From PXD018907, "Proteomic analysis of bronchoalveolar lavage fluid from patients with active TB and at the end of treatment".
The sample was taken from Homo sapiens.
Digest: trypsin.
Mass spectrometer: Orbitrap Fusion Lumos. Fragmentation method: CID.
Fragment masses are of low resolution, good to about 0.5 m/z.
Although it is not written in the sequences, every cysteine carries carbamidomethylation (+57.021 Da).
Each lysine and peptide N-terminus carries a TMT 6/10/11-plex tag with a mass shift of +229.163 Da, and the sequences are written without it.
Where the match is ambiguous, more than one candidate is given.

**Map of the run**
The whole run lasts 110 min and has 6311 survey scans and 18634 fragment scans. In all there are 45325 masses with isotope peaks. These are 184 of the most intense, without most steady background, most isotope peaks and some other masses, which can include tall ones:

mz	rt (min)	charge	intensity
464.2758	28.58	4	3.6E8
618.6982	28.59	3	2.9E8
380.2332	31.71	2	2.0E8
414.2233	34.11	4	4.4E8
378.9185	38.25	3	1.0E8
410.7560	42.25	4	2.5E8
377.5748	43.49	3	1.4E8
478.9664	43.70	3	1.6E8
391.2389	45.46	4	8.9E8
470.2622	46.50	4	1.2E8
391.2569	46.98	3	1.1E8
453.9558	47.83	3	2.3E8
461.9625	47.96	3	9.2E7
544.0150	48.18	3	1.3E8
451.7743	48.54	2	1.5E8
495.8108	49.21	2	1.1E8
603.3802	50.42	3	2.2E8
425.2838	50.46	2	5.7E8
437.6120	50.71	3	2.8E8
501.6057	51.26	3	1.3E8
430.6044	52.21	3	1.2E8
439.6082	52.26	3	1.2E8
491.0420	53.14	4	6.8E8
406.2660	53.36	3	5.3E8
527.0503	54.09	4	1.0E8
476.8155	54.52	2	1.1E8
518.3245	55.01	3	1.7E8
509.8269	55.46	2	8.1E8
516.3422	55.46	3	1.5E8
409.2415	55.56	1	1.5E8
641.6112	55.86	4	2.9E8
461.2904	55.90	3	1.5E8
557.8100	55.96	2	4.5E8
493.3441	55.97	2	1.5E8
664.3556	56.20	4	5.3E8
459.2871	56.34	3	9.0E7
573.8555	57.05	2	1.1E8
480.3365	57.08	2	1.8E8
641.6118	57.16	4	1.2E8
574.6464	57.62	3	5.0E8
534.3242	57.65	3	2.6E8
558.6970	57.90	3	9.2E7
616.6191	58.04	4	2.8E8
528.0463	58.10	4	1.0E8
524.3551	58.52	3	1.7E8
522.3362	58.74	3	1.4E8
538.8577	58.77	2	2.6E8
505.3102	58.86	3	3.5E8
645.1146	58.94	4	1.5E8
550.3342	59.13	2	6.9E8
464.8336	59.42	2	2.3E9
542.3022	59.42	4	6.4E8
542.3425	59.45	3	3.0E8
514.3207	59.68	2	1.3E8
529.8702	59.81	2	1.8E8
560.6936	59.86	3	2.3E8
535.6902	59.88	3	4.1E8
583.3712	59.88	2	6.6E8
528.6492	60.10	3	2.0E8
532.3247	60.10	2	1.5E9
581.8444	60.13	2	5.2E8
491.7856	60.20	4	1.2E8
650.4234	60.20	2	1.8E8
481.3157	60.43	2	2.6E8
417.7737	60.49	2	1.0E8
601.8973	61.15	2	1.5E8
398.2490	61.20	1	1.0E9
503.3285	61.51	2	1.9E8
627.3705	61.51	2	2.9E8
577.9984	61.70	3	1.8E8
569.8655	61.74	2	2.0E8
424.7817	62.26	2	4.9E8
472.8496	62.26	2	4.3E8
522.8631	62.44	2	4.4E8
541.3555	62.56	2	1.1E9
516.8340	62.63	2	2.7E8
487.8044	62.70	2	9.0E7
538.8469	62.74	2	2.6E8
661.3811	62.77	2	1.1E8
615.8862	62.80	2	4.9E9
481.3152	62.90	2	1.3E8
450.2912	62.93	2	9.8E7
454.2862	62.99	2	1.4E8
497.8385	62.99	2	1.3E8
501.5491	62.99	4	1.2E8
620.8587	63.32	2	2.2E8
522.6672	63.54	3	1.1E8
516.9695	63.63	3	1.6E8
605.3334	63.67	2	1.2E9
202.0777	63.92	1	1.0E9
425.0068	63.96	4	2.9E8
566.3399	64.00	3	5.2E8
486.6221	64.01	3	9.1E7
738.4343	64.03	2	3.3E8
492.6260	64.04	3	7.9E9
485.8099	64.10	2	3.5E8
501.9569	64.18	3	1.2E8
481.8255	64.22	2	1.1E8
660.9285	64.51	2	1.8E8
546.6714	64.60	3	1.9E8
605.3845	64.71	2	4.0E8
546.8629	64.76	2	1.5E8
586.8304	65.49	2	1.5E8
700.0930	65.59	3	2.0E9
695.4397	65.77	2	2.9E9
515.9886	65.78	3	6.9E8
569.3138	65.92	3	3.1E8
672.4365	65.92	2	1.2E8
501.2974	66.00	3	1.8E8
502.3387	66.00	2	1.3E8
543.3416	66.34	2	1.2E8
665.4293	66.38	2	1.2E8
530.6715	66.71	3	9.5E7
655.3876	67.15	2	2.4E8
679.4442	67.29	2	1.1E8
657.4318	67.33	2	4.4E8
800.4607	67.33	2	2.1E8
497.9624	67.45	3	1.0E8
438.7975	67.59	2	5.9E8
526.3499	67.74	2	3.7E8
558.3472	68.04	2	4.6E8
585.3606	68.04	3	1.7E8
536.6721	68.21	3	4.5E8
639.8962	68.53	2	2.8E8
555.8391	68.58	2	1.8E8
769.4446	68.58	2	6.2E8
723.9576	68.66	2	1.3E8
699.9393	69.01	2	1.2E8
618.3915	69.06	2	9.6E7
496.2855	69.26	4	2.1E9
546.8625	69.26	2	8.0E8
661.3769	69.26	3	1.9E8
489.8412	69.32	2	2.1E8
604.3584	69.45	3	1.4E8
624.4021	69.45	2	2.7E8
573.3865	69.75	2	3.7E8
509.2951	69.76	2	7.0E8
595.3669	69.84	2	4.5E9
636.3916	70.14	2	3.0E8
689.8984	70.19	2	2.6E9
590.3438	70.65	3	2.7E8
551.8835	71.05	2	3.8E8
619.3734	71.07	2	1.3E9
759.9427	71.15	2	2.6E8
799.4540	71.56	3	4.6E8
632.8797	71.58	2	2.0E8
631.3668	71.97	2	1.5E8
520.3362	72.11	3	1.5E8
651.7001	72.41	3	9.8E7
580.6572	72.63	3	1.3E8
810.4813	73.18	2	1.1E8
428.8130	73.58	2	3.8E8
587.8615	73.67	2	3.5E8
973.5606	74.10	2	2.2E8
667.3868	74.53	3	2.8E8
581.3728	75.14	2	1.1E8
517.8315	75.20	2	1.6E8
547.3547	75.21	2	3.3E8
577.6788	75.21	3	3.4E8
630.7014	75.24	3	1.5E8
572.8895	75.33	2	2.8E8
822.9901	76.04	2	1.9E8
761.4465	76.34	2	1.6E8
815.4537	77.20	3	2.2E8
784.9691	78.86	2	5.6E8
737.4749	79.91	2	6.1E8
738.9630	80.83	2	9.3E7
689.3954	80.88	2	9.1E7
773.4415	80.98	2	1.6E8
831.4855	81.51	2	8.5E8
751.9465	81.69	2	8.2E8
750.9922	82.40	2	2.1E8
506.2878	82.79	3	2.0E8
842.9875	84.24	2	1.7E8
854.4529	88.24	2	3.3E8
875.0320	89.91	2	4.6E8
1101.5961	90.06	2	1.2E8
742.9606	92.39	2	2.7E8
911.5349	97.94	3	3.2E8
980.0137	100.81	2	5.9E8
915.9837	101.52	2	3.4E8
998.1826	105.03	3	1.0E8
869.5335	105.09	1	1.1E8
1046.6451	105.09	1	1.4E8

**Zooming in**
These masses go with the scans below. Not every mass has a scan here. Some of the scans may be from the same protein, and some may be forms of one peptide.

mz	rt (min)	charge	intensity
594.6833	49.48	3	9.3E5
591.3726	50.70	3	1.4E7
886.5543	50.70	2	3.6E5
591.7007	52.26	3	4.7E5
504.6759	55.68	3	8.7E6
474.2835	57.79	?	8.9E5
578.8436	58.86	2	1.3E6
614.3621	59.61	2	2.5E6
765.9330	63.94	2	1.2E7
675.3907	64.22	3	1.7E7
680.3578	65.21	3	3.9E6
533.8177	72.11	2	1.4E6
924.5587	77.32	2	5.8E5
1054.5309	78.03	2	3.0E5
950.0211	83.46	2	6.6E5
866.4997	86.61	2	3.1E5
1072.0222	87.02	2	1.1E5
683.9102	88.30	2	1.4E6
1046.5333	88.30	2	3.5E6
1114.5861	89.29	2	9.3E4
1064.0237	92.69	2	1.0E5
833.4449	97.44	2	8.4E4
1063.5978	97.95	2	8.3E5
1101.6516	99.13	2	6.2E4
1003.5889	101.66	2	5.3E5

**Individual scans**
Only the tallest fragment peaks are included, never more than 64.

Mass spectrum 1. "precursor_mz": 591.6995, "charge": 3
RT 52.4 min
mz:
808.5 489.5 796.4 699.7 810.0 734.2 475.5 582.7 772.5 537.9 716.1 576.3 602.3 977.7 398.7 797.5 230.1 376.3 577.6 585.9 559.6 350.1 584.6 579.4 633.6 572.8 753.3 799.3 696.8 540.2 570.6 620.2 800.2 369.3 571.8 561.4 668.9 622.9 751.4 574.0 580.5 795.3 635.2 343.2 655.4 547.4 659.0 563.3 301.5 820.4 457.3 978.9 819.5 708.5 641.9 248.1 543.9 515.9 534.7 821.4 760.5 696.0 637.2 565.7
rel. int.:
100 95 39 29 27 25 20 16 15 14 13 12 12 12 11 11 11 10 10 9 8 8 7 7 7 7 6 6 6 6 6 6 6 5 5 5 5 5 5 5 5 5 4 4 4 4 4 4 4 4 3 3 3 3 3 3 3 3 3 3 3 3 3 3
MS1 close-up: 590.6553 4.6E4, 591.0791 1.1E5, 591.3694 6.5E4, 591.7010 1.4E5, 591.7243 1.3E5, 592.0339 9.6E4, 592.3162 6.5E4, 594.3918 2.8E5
Peak labels:
- y1, 376.3
- y3, 602.3
- y4^2, 350.1
- y5, 796.4
- y5^2, 398.7
- y7^2, 659.0
- y8^2, 716.1
- b1, 343.2
- b2, 457.3
- b4, 977.7
- b4^2, 489.5
- b5^2, 537.9
- b8^2, 699.7
- y6^2 or b6-H2O^2, 577.6
- parent-H2O^3, 585.9
- y5 iso1, 797.5
Ranked matches:
* LNYKPPPQ[Deamidated]K (confidence 95%)
From: Rho GDP-dissociation inhibitor 2 (ARHGDIB, P52566)

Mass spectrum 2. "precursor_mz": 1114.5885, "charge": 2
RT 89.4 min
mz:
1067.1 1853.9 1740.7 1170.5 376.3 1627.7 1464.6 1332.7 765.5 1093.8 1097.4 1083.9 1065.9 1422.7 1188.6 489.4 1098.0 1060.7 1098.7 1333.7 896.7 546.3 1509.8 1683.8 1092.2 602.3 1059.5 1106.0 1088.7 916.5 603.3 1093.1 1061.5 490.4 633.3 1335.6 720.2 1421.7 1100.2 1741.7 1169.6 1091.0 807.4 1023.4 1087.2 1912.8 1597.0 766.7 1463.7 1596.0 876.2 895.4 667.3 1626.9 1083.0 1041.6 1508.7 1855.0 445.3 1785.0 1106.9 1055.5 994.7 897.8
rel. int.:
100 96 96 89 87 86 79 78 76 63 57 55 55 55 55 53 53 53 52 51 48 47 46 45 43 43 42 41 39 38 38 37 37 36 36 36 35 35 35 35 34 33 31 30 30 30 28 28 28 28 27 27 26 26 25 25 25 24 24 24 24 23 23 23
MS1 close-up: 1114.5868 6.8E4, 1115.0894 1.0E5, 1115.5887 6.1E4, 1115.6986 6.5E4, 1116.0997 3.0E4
Peak labels:
- y1, 376.3
- y2, 489.4
- y3, 602.3
- y4, 765.5
- y5, 896.7
- y6, 1059.5
- y9, 1421.7
- y10, 1508.7
- y11, 1596.0
- b2, 445.3
- b3, 546.3
- b4, 633.3
- b6, 807.4
- b9, 1169.6
- b10, 1332.7
- b11, 1463.7
- b12, 1626.9
- y6-H2O or b8, 1041.6
- parent-H2O^2, 1106.0
- y5 iso1, 897.8
- b10 iso1, 1333.7
- y11 iso1, 1597.0
Ranked matches:
* SQTSSSSFQYMYLLK (confidence 99%)
From: Fibrinogen beta chain (FGB, P02675)

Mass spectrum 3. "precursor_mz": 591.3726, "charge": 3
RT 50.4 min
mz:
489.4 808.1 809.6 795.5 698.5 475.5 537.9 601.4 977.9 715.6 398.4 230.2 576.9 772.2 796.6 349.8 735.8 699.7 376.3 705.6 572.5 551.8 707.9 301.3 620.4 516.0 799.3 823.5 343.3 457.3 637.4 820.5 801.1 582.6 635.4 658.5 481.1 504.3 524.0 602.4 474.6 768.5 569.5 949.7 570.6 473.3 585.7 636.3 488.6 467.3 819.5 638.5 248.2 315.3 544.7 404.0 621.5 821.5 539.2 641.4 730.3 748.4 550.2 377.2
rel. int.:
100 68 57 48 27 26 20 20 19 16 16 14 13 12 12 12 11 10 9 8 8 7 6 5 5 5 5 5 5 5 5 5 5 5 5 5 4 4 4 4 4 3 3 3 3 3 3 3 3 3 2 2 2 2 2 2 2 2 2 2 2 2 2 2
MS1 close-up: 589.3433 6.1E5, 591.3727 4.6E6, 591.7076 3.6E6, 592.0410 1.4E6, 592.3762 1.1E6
Compared with scan 1, the neutral mass is about 0.98 Da lighter. Shared peaks include that scan's b2, b4^2, b5^2, y1, y4^2, y5^2, y7^2 and y8^2.
Peak labels:
- y1, 376.3
- y2, 504.3
- y3, 601.4
- y4, 698.5
- y4^2, 349.8
- y5, 795.5
- y5^2, 398.4
- y6^2, 576.9
- y7^2, 658.5
- y8^2, 715.6
- b1, 343.3
- b2, 457.3
- b3, 620.4
- b4^2, 489.4
- b5^2, 537.9
- a1, 315.3
- y1 iso1, 377.2
- b3 iso1, 621.5
- y5 iso1, 796.6
Ranked matches:
* LNYKPPPQK (confidence 99%)
From: Rho GDP-dissociation inhibitor 2 (ARHGDIB, P52566)

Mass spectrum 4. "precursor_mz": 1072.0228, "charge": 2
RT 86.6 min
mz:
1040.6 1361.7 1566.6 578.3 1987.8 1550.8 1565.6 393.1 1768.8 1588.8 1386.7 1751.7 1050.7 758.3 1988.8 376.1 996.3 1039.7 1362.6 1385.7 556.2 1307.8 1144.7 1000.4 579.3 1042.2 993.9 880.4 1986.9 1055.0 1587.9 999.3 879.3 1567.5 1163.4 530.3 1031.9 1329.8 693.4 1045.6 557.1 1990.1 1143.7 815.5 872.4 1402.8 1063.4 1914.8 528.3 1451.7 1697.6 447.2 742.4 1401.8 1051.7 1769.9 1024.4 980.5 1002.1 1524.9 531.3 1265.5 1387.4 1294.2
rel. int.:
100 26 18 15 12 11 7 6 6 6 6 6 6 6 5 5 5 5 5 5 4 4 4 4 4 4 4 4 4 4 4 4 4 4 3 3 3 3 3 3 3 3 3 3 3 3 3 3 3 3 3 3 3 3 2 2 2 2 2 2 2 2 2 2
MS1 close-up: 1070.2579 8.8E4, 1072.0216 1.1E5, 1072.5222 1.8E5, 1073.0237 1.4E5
Peak labels:
- y1, 376.1
- y2, 447.2
- y3, 578.3
- y4, 693.4
- y5, 879.3
- y6, 980.5
- y10, 1385.7
- b1, 393.1
- b2, 556.2
- b3, 758.3
- b4, 815.5
- b5, 872.4
- b6, 1000.4
- b7, 1163.4
- b10, 1565.6
- a2, 528.3
- y3 iso1, 579.3
Ranked matches:
* YYW[Oxidation]GGQYTWDMAK (confidence 75%)
From: Fibrinogen beta chain (FGB, P02675), if the peptide is right

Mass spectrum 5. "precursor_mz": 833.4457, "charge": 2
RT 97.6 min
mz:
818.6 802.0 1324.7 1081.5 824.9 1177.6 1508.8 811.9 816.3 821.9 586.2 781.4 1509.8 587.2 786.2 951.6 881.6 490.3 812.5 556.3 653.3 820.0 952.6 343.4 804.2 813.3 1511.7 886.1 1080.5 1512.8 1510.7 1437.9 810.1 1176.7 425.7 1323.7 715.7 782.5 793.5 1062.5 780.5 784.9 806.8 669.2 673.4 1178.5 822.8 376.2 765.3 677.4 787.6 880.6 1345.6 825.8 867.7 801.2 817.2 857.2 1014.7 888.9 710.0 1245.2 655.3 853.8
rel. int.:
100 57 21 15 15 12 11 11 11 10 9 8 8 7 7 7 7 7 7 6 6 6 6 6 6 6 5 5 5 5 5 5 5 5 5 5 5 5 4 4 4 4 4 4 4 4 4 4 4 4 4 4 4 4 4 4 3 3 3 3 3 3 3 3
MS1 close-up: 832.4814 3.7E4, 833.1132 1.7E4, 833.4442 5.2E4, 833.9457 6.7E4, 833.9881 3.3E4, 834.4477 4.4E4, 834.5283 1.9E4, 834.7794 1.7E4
Peak labels:
- y4, 586.2
- y9, 1176.7
- y10, 1323.7
- b1, 343.4
- b2, 490.3
- b3, 653.3
- b4, 781.4
- b5, 880.6
- b6, 951.6
- b7, 1080.5
- b7-H2O, 1062.5
- b4 iso1, 782.5
Ranked matches:
* LFYQVAEYTFR (confidence 90%)
From: N-acylglucosamine 2-epimerase (RENBP, P51606)

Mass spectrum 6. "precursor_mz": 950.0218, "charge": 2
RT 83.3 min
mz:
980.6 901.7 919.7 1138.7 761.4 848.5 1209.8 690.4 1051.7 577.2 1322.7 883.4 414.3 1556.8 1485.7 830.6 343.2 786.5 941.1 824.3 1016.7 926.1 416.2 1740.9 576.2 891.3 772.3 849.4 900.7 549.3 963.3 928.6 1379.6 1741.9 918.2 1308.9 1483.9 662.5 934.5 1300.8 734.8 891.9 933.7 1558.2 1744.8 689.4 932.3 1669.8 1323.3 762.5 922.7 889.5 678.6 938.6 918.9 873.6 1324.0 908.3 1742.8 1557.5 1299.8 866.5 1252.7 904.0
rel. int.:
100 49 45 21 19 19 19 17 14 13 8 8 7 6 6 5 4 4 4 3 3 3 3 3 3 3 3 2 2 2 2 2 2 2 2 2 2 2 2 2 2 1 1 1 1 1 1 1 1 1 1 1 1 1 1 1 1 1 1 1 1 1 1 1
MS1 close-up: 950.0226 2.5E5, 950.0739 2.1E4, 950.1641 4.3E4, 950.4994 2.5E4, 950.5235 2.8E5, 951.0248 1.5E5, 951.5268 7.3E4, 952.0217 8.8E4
Peak labels:
- y4, 416.2
- y5, 576.2
- y7, 786.5
- y8, 883.4
- y9, 980.6
- y10, 1051.7
- y11, 1138.7
- y12, 1209.8
- y13, 1322.7
- y14, 1485.7
- y15, 1556.8
- b1, 343.2
- b2, 414.3
- b3, 577.2
- b4, 690.4
- b5, 761.4
- b6, 848.5
- b7, 919.7
- b8, 1016.7
- b6-H2O, 830.6
- a3, 549.3
- parent-H2O^2, 941.1
- b5 iso1, 762.5
- b6 iso1, 849.4
Ranked matches:
* LAYLASAPPPLCPSGR (confidence 99%)
From: 5'-3' exonuclease PLD3 (PLD3, Q8IV08)

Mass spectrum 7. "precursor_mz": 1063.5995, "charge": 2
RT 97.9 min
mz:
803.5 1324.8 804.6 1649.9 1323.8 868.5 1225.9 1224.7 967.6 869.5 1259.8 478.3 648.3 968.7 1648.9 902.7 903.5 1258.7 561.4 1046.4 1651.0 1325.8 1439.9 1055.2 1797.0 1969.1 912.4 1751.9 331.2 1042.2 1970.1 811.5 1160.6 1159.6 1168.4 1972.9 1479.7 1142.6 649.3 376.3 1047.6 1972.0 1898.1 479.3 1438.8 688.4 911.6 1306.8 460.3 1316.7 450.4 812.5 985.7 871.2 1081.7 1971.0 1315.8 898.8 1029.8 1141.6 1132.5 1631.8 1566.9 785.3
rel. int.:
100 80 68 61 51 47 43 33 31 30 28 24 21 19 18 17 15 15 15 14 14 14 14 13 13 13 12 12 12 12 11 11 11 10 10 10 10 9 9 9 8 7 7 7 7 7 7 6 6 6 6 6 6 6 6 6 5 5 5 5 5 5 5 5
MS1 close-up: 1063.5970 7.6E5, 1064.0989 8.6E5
Peak labels:
- y1, 376.3
- y3, 561.4
- y4, 648.3
- y5, 811.5
- y6, 868.5
- y7, 967.6
- y10, 1224.7
- y11, 1323.8
- y12, 1438.8
- y14, 1648.9
- y15^2, 898.8
- b1, 331.2
- b2, 478.3
- b4, 688.4
- b5, 803.5
- b6, 902.7
- b9, 1159.6
- b10, 1258.7
- b11, 1315.8
- y11-NH3, 1306.8
- y14-NH3, 1631.8
- b2-H2O, 460.3
- b5-H2O, 785.3
- b9-H2O, 1141.6
- a2, 450.4
- b2 iso1, 479.3
- y4 iso1, 649.3
- y5 iso1, 812.5
- y6 iso1, 869.5
- y7 iso1, 968.7
Ranked matches:
* TFPLDVGSIVGYSGQK (confidence 99%)
From: Prolyl endopeptidase (PREP, P48147)

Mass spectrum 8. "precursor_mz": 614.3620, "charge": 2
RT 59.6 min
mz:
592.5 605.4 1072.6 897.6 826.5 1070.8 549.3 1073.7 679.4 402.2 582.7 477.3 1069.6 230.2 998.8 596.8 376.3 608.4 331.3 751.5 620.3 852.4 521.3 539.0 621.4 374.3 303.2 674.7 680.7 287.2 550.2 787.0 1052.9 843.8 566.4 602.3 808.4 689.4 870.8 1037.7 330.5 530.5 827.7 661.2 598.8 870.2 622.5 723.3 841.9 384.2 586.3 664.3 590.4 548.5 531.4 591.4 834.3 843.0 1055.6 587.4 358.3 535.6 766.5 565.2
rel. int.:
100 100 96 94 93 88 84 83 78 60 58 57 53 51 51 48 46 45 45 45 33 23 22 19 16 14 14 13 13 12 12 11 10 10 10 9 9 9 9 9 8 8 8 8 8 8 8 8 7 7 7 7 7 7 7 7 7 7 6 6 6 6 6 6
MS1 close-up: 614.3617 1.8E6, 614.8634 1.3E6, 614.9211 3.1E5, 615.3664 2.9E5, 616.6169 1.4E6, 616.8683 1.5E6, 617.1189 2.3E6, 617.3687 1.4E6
Peak labels:
- y1, 376.3
- y2, 477.3
- y3, 608.4
- y4, 679.4
- y5, 826.5
- y6, 897.6
- b1, 331.3
- b2, 402.2
- b3, 549.3
- b4, 620.3
- b5, 751.5
- b6, 852.4
- y1-H2O, 358.3
- y3-H2O, 590.4
- y5-H2O, 808.4
- b2-H2O, 384.2
- b4-H2O, 602.3
- b6-H2O, 834.3
- a1, 303.2
- a2, 374.3
- a3, 521.3
- parent-H2O^2, 605.4
- b3 iso1, 550.2
- b4 iso1, 621.4
- y5 iso1, 827.7
Ranked matches:
* TAFAMTK (confidence 99%)
From: Antithrombin-III (SERPINC1, P01008)

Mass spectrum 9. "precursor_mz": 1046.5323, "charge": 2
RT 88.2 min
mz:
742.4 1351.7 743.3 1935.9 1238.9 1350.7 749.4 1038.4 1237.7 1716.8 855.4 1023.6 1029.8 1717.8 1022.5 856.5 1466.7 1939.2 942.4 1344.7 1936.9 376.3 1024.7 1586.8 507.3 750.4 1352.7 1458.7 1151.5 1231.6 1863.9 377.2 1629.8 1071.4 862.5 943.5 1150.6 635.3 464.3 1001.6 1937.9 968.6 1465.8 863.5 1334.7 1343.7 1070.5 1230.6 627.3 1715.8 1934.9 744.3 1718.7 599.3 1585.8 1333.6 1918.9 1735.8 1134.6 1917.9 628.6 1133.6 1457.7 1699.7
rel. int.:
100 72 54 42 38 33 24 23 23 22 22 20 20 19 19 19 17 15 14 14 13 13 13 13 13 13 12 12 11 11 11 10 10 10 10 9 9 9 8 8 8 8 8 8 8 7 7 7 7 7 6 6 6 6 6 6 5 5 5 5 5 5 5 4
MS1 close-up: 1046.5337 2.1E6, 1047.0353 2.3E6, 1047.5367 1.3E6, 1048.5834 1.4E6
Peak labels:
- y1, 376.3
- y2, 507.3
- y3, 635.3
- y4, 749.4
- y5, 862.5
- y6, 1022.5
- y7, 1150.6
- y8, 1237.7
- y9, 1350.7
- y10, 1465.8
- y12, 1715.8
- b1, 377.2
- b2, 464.3
- b3, 627.3
- b4, 742.4
- b5, 855.4
- b6, 942.4
- b7, 1070.5
- b8, 1230.6
- b9, 1343.7
- b10, 1457.7
- b11, 1585.8
- b12, 1716.8
- y7-NH3, 1133.6
- y9-NH3, 1333.6
- b12-NH3, 1699.7
- a3, 599.3
- b4 iso1, 743.3
- y4 iso1, 750.4
- b6 iso1, 943.5
- b12 iso1, 1717.8
Ranked matches:
* FSYDLSQCINQMK (confidence 99%)
From: Golgi membrane protein 1 (GOLM1, Q8NBJ4)

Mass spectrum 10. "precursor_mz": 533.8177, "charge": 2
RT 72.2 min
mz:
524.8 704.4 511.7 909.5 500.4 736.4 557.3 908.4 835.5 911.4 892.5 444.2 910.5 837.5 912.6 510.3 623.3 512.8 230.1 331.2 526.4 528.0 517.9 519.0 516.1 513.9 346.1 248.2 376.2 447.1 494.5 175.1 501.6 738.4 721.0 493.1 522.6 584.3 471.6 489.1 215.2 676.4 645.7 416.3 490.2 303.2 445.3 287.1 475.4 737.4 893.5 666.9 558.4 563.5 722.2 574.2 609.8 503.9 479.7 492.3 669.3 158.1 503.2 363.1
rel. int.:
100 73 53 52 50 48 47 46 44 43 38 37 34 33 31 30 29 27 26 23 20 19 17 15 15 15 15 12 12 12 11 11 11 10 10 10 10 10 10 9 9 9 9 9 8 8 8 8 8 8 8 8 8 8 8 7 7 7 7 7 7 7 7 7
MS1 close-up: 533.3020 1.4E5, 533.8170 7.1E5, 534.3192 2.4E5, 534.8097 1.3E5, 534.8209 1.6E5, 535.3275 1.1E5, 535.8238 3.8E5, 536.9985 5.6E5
Peak labels:
- y1, 175.1
- y3, 363.1
- y4, 510.3
- y5, 623.3
- y6, 736.4
- b1, 331.2
- b2, 444.2
- b3, 557.3
- b4, 704.4
- b5, 835.5
- b6, 892.5
- y1-NH3, 158.1
- y3-NH3, 346.1
- a1, 303.2
- a2, 416.3
- a4, 676.4
- parent-H2O^2, 524.8
- b2 iso1, 445.3
- b3 iso1, 558.4
- y6 iso1, 737.4
- b6 iso1, 893.5
Ranked matches:
* TIIFMGR (confidence 99%)
From: Antithrombin-III (SERPINC1, P01008) (or a close relative)

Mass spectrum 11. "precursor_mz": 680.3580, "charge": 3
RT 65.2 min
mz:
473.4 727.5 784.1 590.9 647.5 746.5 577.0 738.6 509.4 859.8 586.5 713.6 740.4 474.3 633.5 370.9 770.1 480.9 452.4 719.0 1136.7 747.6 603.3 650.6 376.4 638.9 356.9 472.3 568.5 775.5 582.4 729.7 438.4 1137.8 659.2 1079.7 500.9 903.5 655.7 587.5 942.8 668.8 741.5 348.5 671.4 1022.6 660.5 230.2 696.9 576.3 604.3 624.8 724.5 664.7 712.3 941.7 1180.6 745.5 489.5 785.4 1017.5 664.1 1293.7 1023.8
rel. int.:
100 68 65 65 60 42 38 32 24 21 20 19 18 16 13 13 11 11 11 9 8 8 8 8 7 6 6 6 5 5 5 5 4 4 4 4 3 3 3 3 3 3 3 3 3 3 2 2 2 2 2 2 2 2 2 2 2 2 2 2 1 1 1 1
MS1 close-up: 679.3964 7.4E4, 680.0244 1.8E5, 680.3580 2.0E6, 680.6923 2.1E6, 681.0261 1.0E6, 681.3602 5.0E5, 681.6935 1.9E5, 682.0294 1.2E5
Peak labels:
- y1, 376.4
- y2, 473.4
- y3, 586.5
- y4, 746.5
- y6, 1022.6
- y7, 1079.7
- y8, 1136.7
- y9^2, 650.6
- b3, 603.3
- b4, 740.4
- b4^2, 370.9
- b5, 903.5
- b5^2, 452.4
- b6^2, 480.9
- b7, 1017.5
- b7^2, 509.4
- b8, 1180.6
- b8^2, 590.9
- b9, 1293.7
- b9^2, 647.5
- b10^2, 727.5
- b11^2, 784.1
- y3-H2O, 568.5
- y10^2 or b10-NH3^2, 719.0
- y2 iso1, 474.3
- y3 iso1, 587.5
- b3 iso1, 604.3
- b4 iso1, 741.5
- y4 iso1, 747.6
- y6 iso1, 1023.8
- y8 iso1, 1137.8
Ranked matches:
* CVNHYGGYLCLPK (confidence 99%)
From: EGF-containing fibulin-like extracellular matrix protein 1 (EFEMP1, Q12805)

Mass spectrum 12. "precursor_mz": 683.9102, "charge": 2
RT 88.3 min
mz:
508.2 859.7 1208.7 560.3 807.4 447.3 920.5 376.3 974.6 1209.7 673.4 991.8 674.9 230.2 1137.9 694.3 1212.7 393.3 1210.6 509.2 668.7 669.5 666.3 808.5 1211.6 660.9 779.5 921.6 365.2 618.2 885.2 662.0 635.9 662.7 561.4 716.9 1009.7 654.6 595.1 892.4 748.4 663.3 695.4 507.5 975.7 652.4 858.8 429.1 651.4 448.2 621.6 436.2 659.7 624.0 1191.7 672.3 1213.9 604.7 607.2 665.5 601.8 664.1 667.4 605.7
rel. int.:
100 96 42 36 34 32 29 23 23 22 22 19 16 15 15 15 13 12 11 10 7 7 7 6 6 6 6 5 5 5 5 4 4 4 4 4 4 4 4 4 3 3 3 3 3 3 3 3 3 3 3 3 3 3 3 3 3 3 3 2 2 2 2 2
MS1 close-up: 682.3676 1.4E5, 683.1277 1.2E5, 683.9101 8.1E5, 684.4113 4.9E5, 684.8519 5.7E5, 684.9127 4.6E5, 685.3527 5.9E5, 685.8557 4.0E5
Peak labels:
- y1, 376.3
- y2, 447.3
- y3, 560.3
- y4, 673.4
- y5, 859.7
- y6, 974.6
- b1, 393.3
- b2, 508.2
- b3, 694.3
- b4, 807.4
- b5, 920.5
- a1, 365.2
- a3, 666.3
- parent-H2O^2, 674.9
- y2 iso1, 448.2
- b2 iso1, 509.2
- y3 iso1, 561.4
- b3 iso1, 695.4
- b4 iso1, 808.5
- b5 iso1, 921.6
- y6 iso1, 975.7
Ranked matches:
* YDWLLAK (confidence 99%)
From: Polyunsaturated fatty acid 5-lipoxygenase (ALOX5, P09917)

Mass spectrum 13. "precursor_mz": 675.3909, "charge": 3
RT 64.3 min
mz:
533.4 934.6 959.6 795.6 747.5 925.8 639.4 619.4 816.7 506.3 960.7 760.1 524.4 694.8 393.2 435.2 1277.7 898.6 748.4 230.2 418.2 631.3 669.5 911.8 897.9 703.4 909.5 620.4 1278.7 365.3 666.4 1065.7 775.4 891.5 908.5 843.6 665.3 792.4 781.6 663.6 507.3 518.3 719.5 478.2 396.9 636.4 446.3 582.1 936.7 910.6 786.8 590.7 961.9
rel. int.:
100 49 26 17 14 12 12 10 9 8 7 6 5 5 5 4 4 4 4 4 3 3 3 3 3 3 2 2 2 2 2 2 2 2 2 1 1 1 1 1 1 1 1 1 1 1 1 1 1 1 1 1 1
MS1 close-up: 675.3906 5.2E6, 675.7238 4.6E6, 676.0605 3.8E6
Peak labels:
- y3, 435.2
- y7^2, 533.4
- y9, 1277.7
- y9^2, 639.4
- y10^2, 703.4
- y11^2, 760.1
- y12^2, 816.7
- b1, 393.2
- b2, 506.3
- b3, 619.4
- b4, 747.5
- b6, 959.6
- b10^2, 795.6
- b12^2, 925.8
- y3-NH3, 418.2
- parent-H2O^3, 669.5
- b2 iso1, 507.3
- b3 iso1, 620.4
- b4 iso1, 748.4
- b6 iso1, 960.7
- y9 iso1, 1278.7
Ranked matches:
* YLIQPDSSVKPYR (confidence 99%)
From: Fibrinogen beta chain (FGB, P02675)

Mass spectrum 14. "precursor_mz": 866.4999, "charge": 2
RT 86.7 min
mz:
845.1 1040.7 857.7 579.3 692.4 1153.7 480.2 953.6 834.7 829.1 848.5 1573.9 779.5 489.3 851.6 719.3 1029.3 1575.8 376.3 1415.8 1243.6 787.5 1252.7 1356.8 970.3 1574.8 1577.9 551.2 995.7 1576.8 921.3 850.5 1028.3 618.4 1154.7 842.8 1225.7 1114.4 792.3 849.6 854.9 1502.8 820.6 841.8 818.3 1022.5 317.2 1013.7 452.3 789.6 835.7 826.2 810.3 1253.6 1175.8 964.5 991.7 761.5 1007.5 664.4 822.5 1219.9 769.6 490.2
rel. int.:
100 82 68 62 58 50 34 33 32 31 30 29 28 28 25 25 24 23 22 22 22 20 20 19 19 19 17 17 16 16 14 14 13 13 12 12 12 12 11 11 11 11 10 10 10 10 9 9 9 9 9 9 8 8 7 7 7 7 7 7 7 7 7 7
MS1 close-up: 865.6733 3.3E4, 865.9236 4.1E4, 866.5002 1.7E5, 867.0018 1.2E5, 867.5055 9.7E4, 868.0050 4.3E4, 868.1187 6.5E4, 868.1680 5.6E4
Peak labels:
- y1, 376.3
- y2, 489.3
- y3, 618.4
- y4, 719.3
- y6, 953.6
- y7, 1040.7
- y8, 1153.7
- y9, 1252.7
- y10, 1415.8
- b1, 317.2
- b2, 480.2
- b3, 579.3
- b4, 692.4
- b5, 779.5
- b9, 1243.6
- b10, 1356.8
- b5-H2O, 761.5
- b9-H2O, 1225.7
- a2, 452.3
- a3, 551.2
- a4, 664.4
- b6-H2O or y5-H2O, 848.5
- parent-H2O^2, 857.7
- y2 iso1, 490.2
- y8 iso1, 1154.7
- y9 iso1, 1253.6
Ranked matches:
* SYVISSFTELK (confidence 99%)
From: 1-phosphatidylinositol 4,5-bisphosphate phosphodiesterase beta-2 (PLCB2, Q00722)

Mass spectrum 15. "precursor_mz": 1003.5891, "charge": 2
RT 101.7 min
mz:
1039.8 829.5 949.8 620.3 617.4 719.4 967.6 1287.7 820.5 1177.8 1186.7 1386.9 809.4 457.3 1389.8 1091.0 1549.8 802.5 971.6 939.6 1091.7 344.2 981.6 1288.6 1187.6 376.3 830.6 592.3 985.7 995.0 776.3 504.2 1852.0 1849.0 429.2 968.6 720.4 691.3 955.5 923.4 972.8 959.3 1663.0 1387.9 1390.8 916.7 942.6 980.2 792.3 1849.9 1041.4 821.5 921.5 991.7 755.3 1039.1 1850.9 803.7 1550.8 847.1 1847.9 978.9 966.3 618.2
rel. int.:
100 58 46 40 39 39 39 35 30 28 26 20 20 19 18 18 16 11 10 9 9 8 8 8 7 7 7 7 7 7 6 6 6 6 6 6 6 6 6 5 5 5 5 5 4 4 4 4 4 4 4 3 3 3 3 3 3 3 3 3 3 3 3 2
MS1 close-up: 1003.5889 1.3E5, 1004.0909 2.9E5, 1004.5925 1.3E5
Peak labels:
- y1, 376.3
- y2, 504.2
- y3, 617.4
- y5, 829.5
- y6, 942.6
- y7, 1039.8
- y8, 1186.7
- y9, 1287.7
- y10, 1386.9
- y11, 1549.8
- y12, 1663.0
- b1, 344.2
- b2, 457.3
- b3, 620.3
- b4, 719.4
- b5, 820.5
- b6, 967.6
- b8, 1177.8
- b10, 1389.8
- b5-H2O, 802.5
- a2, 429.2
- a3, 592.3
- a6, 939.6
- y3 iso1, 618.2
- b4 iso1, 720.4
- b5 iso1, 821.5
- y5 iso1, 830.6
- b6 iso1, 968.6
- y8 iso1, 1187.6
- y9 iso1, 1288.6
- y10 iso1, 1387.9
- b10 iso1, 1390.8
- y11 iso1, 1550.8
Ranked matches:
* NLYVTFPIPDLQK (confidence 99%)
From: Insulin-degrading enzyme (IDE, P14735)

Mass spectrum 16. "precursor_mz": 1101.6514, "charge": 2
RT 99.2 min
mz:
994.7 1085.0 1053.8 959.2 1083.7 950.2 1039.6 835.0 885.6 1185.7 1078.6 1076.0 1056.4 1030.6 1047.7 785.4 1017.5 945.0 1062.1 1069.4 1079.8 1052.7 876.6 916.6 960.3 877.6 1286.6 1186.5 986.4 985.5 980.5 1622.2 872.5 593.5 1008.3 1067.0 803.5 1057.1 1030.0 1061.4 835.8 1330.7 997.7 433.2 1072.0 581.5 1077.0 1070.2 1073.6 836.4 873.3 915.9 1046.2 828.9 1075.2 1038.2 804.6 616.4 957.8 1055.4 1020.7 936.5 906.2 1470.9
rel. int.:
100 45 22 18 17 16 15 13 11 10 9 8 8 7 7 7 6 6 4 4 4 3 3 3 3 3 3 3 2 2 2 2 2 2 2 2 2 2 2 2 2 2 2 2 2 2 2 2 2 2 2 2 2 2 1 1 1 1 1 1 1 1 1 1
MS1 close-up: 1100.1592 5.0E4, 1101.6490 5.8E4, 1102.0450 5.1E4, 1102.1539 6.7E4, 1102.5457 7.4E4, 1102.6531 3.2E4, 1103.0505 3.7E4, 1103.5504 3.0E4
Peak labels:
- y10, 1017.5
- b7, 1185.7
- b12^2, 835.0
- b13^2, 885.6
- b14^2, 959.2
- b15^2, 994.7
- b14-H2O^2, 950.2
- b7 iso1, 1186.5
Ranked matches:
* VETGVLKPGMVVTFAPV (confidence 99%)
From: Elongation factor 1-alpha 1 (EEF1A1, P68104) (or a close relative)

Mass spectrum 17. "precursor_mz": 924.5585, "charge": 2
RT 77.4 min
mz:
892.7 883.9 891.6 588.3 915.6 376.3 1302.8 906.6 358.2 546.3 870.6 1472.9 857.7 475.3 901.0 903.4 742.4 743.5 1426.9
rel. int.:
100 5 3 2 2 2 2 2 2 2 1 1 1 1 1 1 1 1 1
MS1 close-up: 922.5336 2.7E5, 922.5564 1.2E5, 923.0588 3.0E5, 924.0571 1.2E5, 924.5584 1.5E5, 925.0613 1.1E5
Peak labels:
- y1, 376.3
- y2, 475.3
- y3, 588.3
- b3, 546.3
- b5, 742.4
Ranked matches:
* QTSPVSAM[Oxidation]LVLVK isolated at M+1 (confidence 90%)
From: EGF-containing fibulin-like extracellular matrix protein 1 (EFEMP1, Q12805)

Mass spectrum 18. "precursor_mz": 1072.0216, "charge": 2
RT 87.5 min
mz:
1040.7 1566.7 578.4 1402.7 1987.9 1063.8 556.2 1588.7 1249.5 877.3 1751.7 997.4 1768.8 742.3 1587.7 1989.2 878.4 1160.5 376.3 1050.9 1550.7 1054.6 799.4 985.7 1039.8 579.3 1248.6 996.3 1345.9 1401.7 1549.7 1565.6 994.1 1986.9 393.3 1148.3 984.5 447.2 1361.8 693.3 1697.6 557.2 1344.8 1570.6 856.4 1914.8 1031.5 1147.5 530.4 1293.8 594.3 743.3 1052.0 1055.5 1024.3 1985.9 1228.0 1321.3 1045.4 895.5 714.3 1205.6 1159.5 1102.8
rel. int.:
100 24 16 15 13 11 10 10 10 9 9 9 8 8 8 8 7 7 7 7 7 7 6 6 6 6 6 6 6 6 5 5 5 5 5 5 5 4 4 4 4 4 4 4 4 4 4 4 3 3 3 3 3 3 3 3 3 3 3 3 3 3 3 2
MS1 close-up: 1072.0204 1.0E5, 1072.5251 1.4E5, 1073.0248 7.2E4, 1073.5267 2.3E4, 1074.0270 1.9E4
Peak labels:
- y1, 376.3
- y2, 447.2
- y3, 594.3
- y5, 895.5
- y7, 1159.5
- y10, 1401.7
- y11, 1587.7
- b2, 556.2
- b3, 742.3
- b4, 799.4
- b5, 856.4
- b6, 984.5
- b7, 1147.5
- b8, 1248.6
- b10, 1549.7
- y5-H2O, 877.3
- y11-NH3, 1570.6
- a3, 714.3
- parent-NH3^2, 1063.8
- b2 iso1, 557.2
- b3 iso1, 743.3
Ranked matches:
* YYWGGQYTWDM[Oxidation]AK (confidence 75%)
* YYWGGQYTW[Oxidation]DMAK (confidence 20%)
Positional isomers that this scan does not fully resolve.
From: Fibrinogen beta chain (FGB, P02675)

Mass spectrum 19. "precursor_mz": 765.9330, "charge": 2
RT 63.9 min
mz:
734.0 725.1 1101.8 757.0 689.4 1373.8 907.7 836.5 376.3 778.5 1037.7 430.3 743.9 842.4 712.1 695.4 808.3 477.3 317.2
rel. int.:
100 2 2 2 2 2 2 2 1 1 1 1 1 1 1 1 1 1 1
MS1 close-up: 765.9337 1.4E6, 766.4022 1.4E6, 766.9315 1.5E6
Peak labels:
- y1, 376.3
- y2, 477.3
- y4, 695.4
- b1, 317.2
- b2, 430.3
- b5, 689.4
- b6, 836.5
- parent-H2O^2, 757.0
Ranked matches:
* SISTAFAM[Oxidation]TK (confidence 90%)
From: Antithrombin-III (SERPINC1, P01008)

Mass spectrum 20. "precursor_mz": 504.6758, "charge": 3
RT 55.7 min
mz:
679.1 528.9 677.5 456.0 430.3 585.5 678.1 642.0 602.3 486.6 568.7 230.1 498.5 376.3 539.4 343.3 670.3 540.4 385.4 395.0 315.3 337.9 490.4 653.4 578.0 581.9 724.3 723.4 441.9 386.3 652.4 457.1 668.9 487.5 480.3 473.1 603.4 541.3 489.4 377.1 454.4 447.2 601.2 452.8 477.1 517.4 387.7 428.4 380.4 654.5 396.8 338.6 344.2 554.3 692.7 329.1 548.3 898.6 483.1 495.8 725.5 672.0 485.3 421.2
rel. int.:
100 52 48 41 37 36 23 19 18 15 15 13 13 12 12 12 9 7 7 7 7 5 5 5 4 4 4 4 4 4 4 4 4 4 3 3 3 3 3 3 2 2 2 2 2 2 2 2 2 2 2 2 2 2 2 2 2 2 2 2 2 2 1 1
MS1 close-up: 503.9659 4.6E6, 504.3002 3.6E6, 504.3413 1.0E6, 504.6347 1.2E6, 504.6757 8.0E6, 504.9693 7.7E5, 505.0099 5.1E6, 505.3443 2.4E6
Peak labels:
- y1, 376.3
- y3, 602.3
- y4^2, 480.3
- y5^2, 528.9
- y6^2, 585.5
- b1, 343.3
- b4^2, 456.0
- b6^2, 568.7
- a1, 315.3
- y1 iso1, 377.1
- y3 iso1, 603.4
Ranked matches:
* ILPKPEK (confidence 98%)
From: Antithrombin-III (SERPINC1, P01008)

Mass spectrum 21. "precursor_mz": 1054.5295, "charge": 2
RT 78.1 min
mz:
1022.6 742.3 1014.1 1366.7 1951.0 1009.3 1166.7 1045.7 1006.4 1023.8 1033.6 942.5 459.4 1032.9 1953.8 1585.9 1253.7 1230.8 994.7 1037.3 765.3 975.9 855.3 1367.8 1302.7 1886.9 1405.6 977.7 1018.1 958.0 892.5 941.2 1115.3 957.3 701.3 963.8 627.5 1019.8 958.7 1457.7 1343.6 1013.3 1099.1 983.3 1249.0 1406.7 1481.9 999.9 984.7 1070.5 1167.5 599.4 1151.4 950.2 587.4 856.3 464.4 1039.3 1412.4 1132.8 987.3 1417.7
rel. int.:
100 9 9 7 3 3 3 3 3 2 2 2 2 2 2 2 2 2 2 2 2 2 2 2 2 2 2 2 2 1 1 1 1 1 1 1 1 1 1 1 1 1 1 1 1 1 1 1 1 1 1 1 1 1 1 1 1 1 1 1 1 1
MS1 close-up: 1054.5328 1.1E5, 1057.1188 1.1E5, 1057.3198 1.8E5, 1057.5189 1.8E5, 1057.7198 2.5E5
Compared with scan 9, this peptide measures about 15.99 Da heavier. Recurring here: scan 9's b4 and b6. Shifted by that mass: scan 9's y7 to 1166.7, y9 to 1366.7.
Peak labels:
- y7, 1166.7
- y9, 1366.7
- b4, 742.3
- b6, 942.5
- parent-H2O^2, 1045.7
- y9 iso1, 1367.8
Ranked matches:
* FSYDLSQCINQM[Oxidation]K (confidence 90%)
From: Golgi membrane protein 1 (GOLM1, Q8NBJ4)

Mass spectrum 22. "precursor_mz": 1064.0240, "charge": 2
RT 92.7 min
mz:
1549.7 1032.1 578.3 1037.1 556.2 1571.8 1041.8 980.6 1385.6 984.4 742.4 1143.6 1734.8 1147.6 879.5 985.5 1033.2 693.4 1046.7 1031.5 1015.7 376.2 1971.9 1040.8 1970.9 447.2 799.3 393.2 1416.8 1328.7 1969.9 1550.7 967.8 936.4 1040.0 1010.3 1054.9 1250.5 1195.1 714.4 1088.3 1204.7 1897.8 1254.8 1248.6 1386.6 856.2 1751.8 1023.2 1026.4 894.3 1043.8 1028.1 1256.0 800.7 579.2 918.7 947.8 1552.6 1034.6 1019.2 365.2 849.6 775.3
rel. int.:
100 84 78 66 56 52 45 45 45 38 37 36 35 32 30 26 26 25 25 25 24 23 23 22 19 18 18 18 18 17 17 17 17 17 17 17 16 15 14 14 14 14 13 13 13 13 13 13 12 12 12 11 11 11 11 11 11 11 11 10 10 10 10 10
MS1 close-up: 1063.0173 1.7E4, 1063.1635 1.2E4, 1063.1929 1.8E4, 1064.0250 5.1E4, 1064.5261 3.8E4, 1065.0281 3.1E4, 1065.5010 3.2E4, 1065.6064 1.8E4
Peak labels:
- y1, 376.2
- y2, 447.2
- y3, 578.3
- y4, 693.4
- y5, 879.5
- y6, 980.6
- y7, 1143.6
- y9, 1328.7
- y10, 1385.6
- y11, 1571.8
- y12, 1734.8
- b1, 393.2
- b2, 556.2
- b3, 742.4
- b4, 799.3
- b6, 984.4
- b7, 1147.6
- b8, 1248.6
- b10, 1549.7
- b12, 1751.8
- a1, 365.2
- a3, 714.4
- parent-H2O^2, 1054.9
- y3 iso1, 579.2
- b6 iso1, 985.5
- y10 iso1, 1386.6
- b10 iso1, 1550.7
Ranked matches:
* YYWGGQYTWDMAK (confidence 99%)
From: Fibrinogen beta chain (FGB, P02675)

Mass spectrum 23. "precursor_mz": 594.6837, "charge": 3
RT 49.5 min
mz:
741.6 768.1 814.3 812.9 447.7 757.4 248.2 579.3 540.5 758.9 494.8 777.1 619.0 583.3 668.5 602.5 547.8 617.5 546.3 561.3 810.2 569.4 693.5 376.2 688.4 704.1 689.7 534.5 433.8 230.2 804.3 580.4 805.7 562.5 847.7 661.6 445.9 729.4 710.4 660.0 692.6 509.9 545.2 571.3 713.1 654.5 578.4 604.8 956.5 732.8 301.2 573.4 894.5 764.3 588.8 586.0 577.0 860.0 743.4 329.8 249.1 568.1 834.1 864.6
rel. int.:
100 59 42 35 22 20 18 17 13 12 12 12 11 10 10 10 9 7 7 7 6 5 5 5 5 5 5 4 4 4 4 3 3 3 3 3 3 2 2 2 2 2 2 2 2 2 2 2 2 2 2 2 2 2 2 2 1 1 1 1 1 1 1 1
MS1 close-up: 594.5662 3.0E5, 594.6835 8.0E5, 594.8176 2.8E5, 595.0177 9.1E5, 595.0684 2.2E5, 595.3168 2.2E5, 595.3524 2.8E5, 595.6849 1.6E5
Peak labels:
- y1, 376.2
- y7^2, 494.8
- b3, 693.5
- b9^2, 668.5
- b10^2, 704.1
- b8^2 or y9^2, 619.0
Ranked matches:
* RCFTIESLVAK (confidence 60%)
From: Homeobox protein EMX2 (EMX2, Q04743), if the peptide is right

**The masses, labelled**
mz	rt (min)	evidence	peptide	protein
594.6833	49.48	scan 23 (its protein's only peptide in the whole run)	RCFTIESLVAK (uncertain)	EMX2, if the peptide is right (rests on one peptide)
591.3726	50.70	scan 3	LNYKPPPQK	ARHGDIB
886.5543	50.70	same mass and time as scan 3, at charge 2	LNYKPPPQK	ARHGDIB
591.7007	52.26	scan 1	LNYKPPPQ[Deamidated]K	ARHGDIB
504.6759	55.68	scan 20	ILPKPEK	SERPINC1
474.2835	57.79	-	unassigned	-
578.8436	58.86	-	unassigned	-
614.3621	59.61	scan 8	TAFAMTK	SERPINC1
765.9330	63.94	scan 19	SISTAFAM[Oxidation]TK	SERPINC1
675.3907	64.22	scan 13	YLIQPDSSVKPYR	FGB
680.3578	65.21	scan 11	CVNHYGGYLCLPK	EFEMP1
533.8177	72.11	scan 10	TIIFMGR	SERPINC1 (or a close relative)
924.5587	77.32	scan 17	QTSPVSAM[Oxidation]LVLVK isolated at M+1	EFEMP1
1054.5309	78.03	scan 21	FSYDLSQCINQM[Oxidation]K	GOLM1
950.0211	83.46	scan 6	LAYLASAPPPLCPSGR	PLD3
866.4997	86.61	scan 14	SYVISSFTELK	PLCB2
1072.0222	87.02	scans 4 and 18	YYWGGQYTWDM[Oxidation]AK (site uncertain)	FGB
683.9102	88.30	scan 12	YDWLLAK	ALOX5
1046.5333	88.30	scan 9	FSYDLSQCINQMK	GOLM1
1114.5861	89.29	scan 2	SQTSSSSFQYMYLLK	FGB
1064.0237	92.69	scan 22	YYWGGQYTWDMAK	FGB
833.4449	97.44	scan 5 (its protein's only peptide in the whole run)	LFYQVAEYTFR	RENBP (rests on one peptide)
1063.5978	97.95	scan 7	TFPLDVGSIVGYSGQK	PREP
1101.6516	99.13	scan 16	VETGVLKPGMVVTFAPV	EEF1A1 (or a close relative)
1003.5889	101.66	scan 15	NLYVTFPIPDLQK	IDE

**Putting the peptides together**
- Scans 2, 13, 18 and 22: 3 peptides of Fibrinogen beta chain (FGB, P02675). These scans cover residues 138-152, 255-267 and 446-458 of its 491 residues. Scan 4 may belong here too.
- Scans 8, 10, 19 and 20: 4 peptides of Antithrombin-III (SERPINC1, P01008). These scans cover residues 114-123, 316-322 and 451-457 of its 464 residues. 1 of the peptides could also come from a close relative.
- Scans 11 and 17: 2 peptides of EGF-containing fibulin-like extracellular matrix protein 1 (EFEMP1, Q12805). These scans cover residues 61-73 and 441-453 of its 493 residues.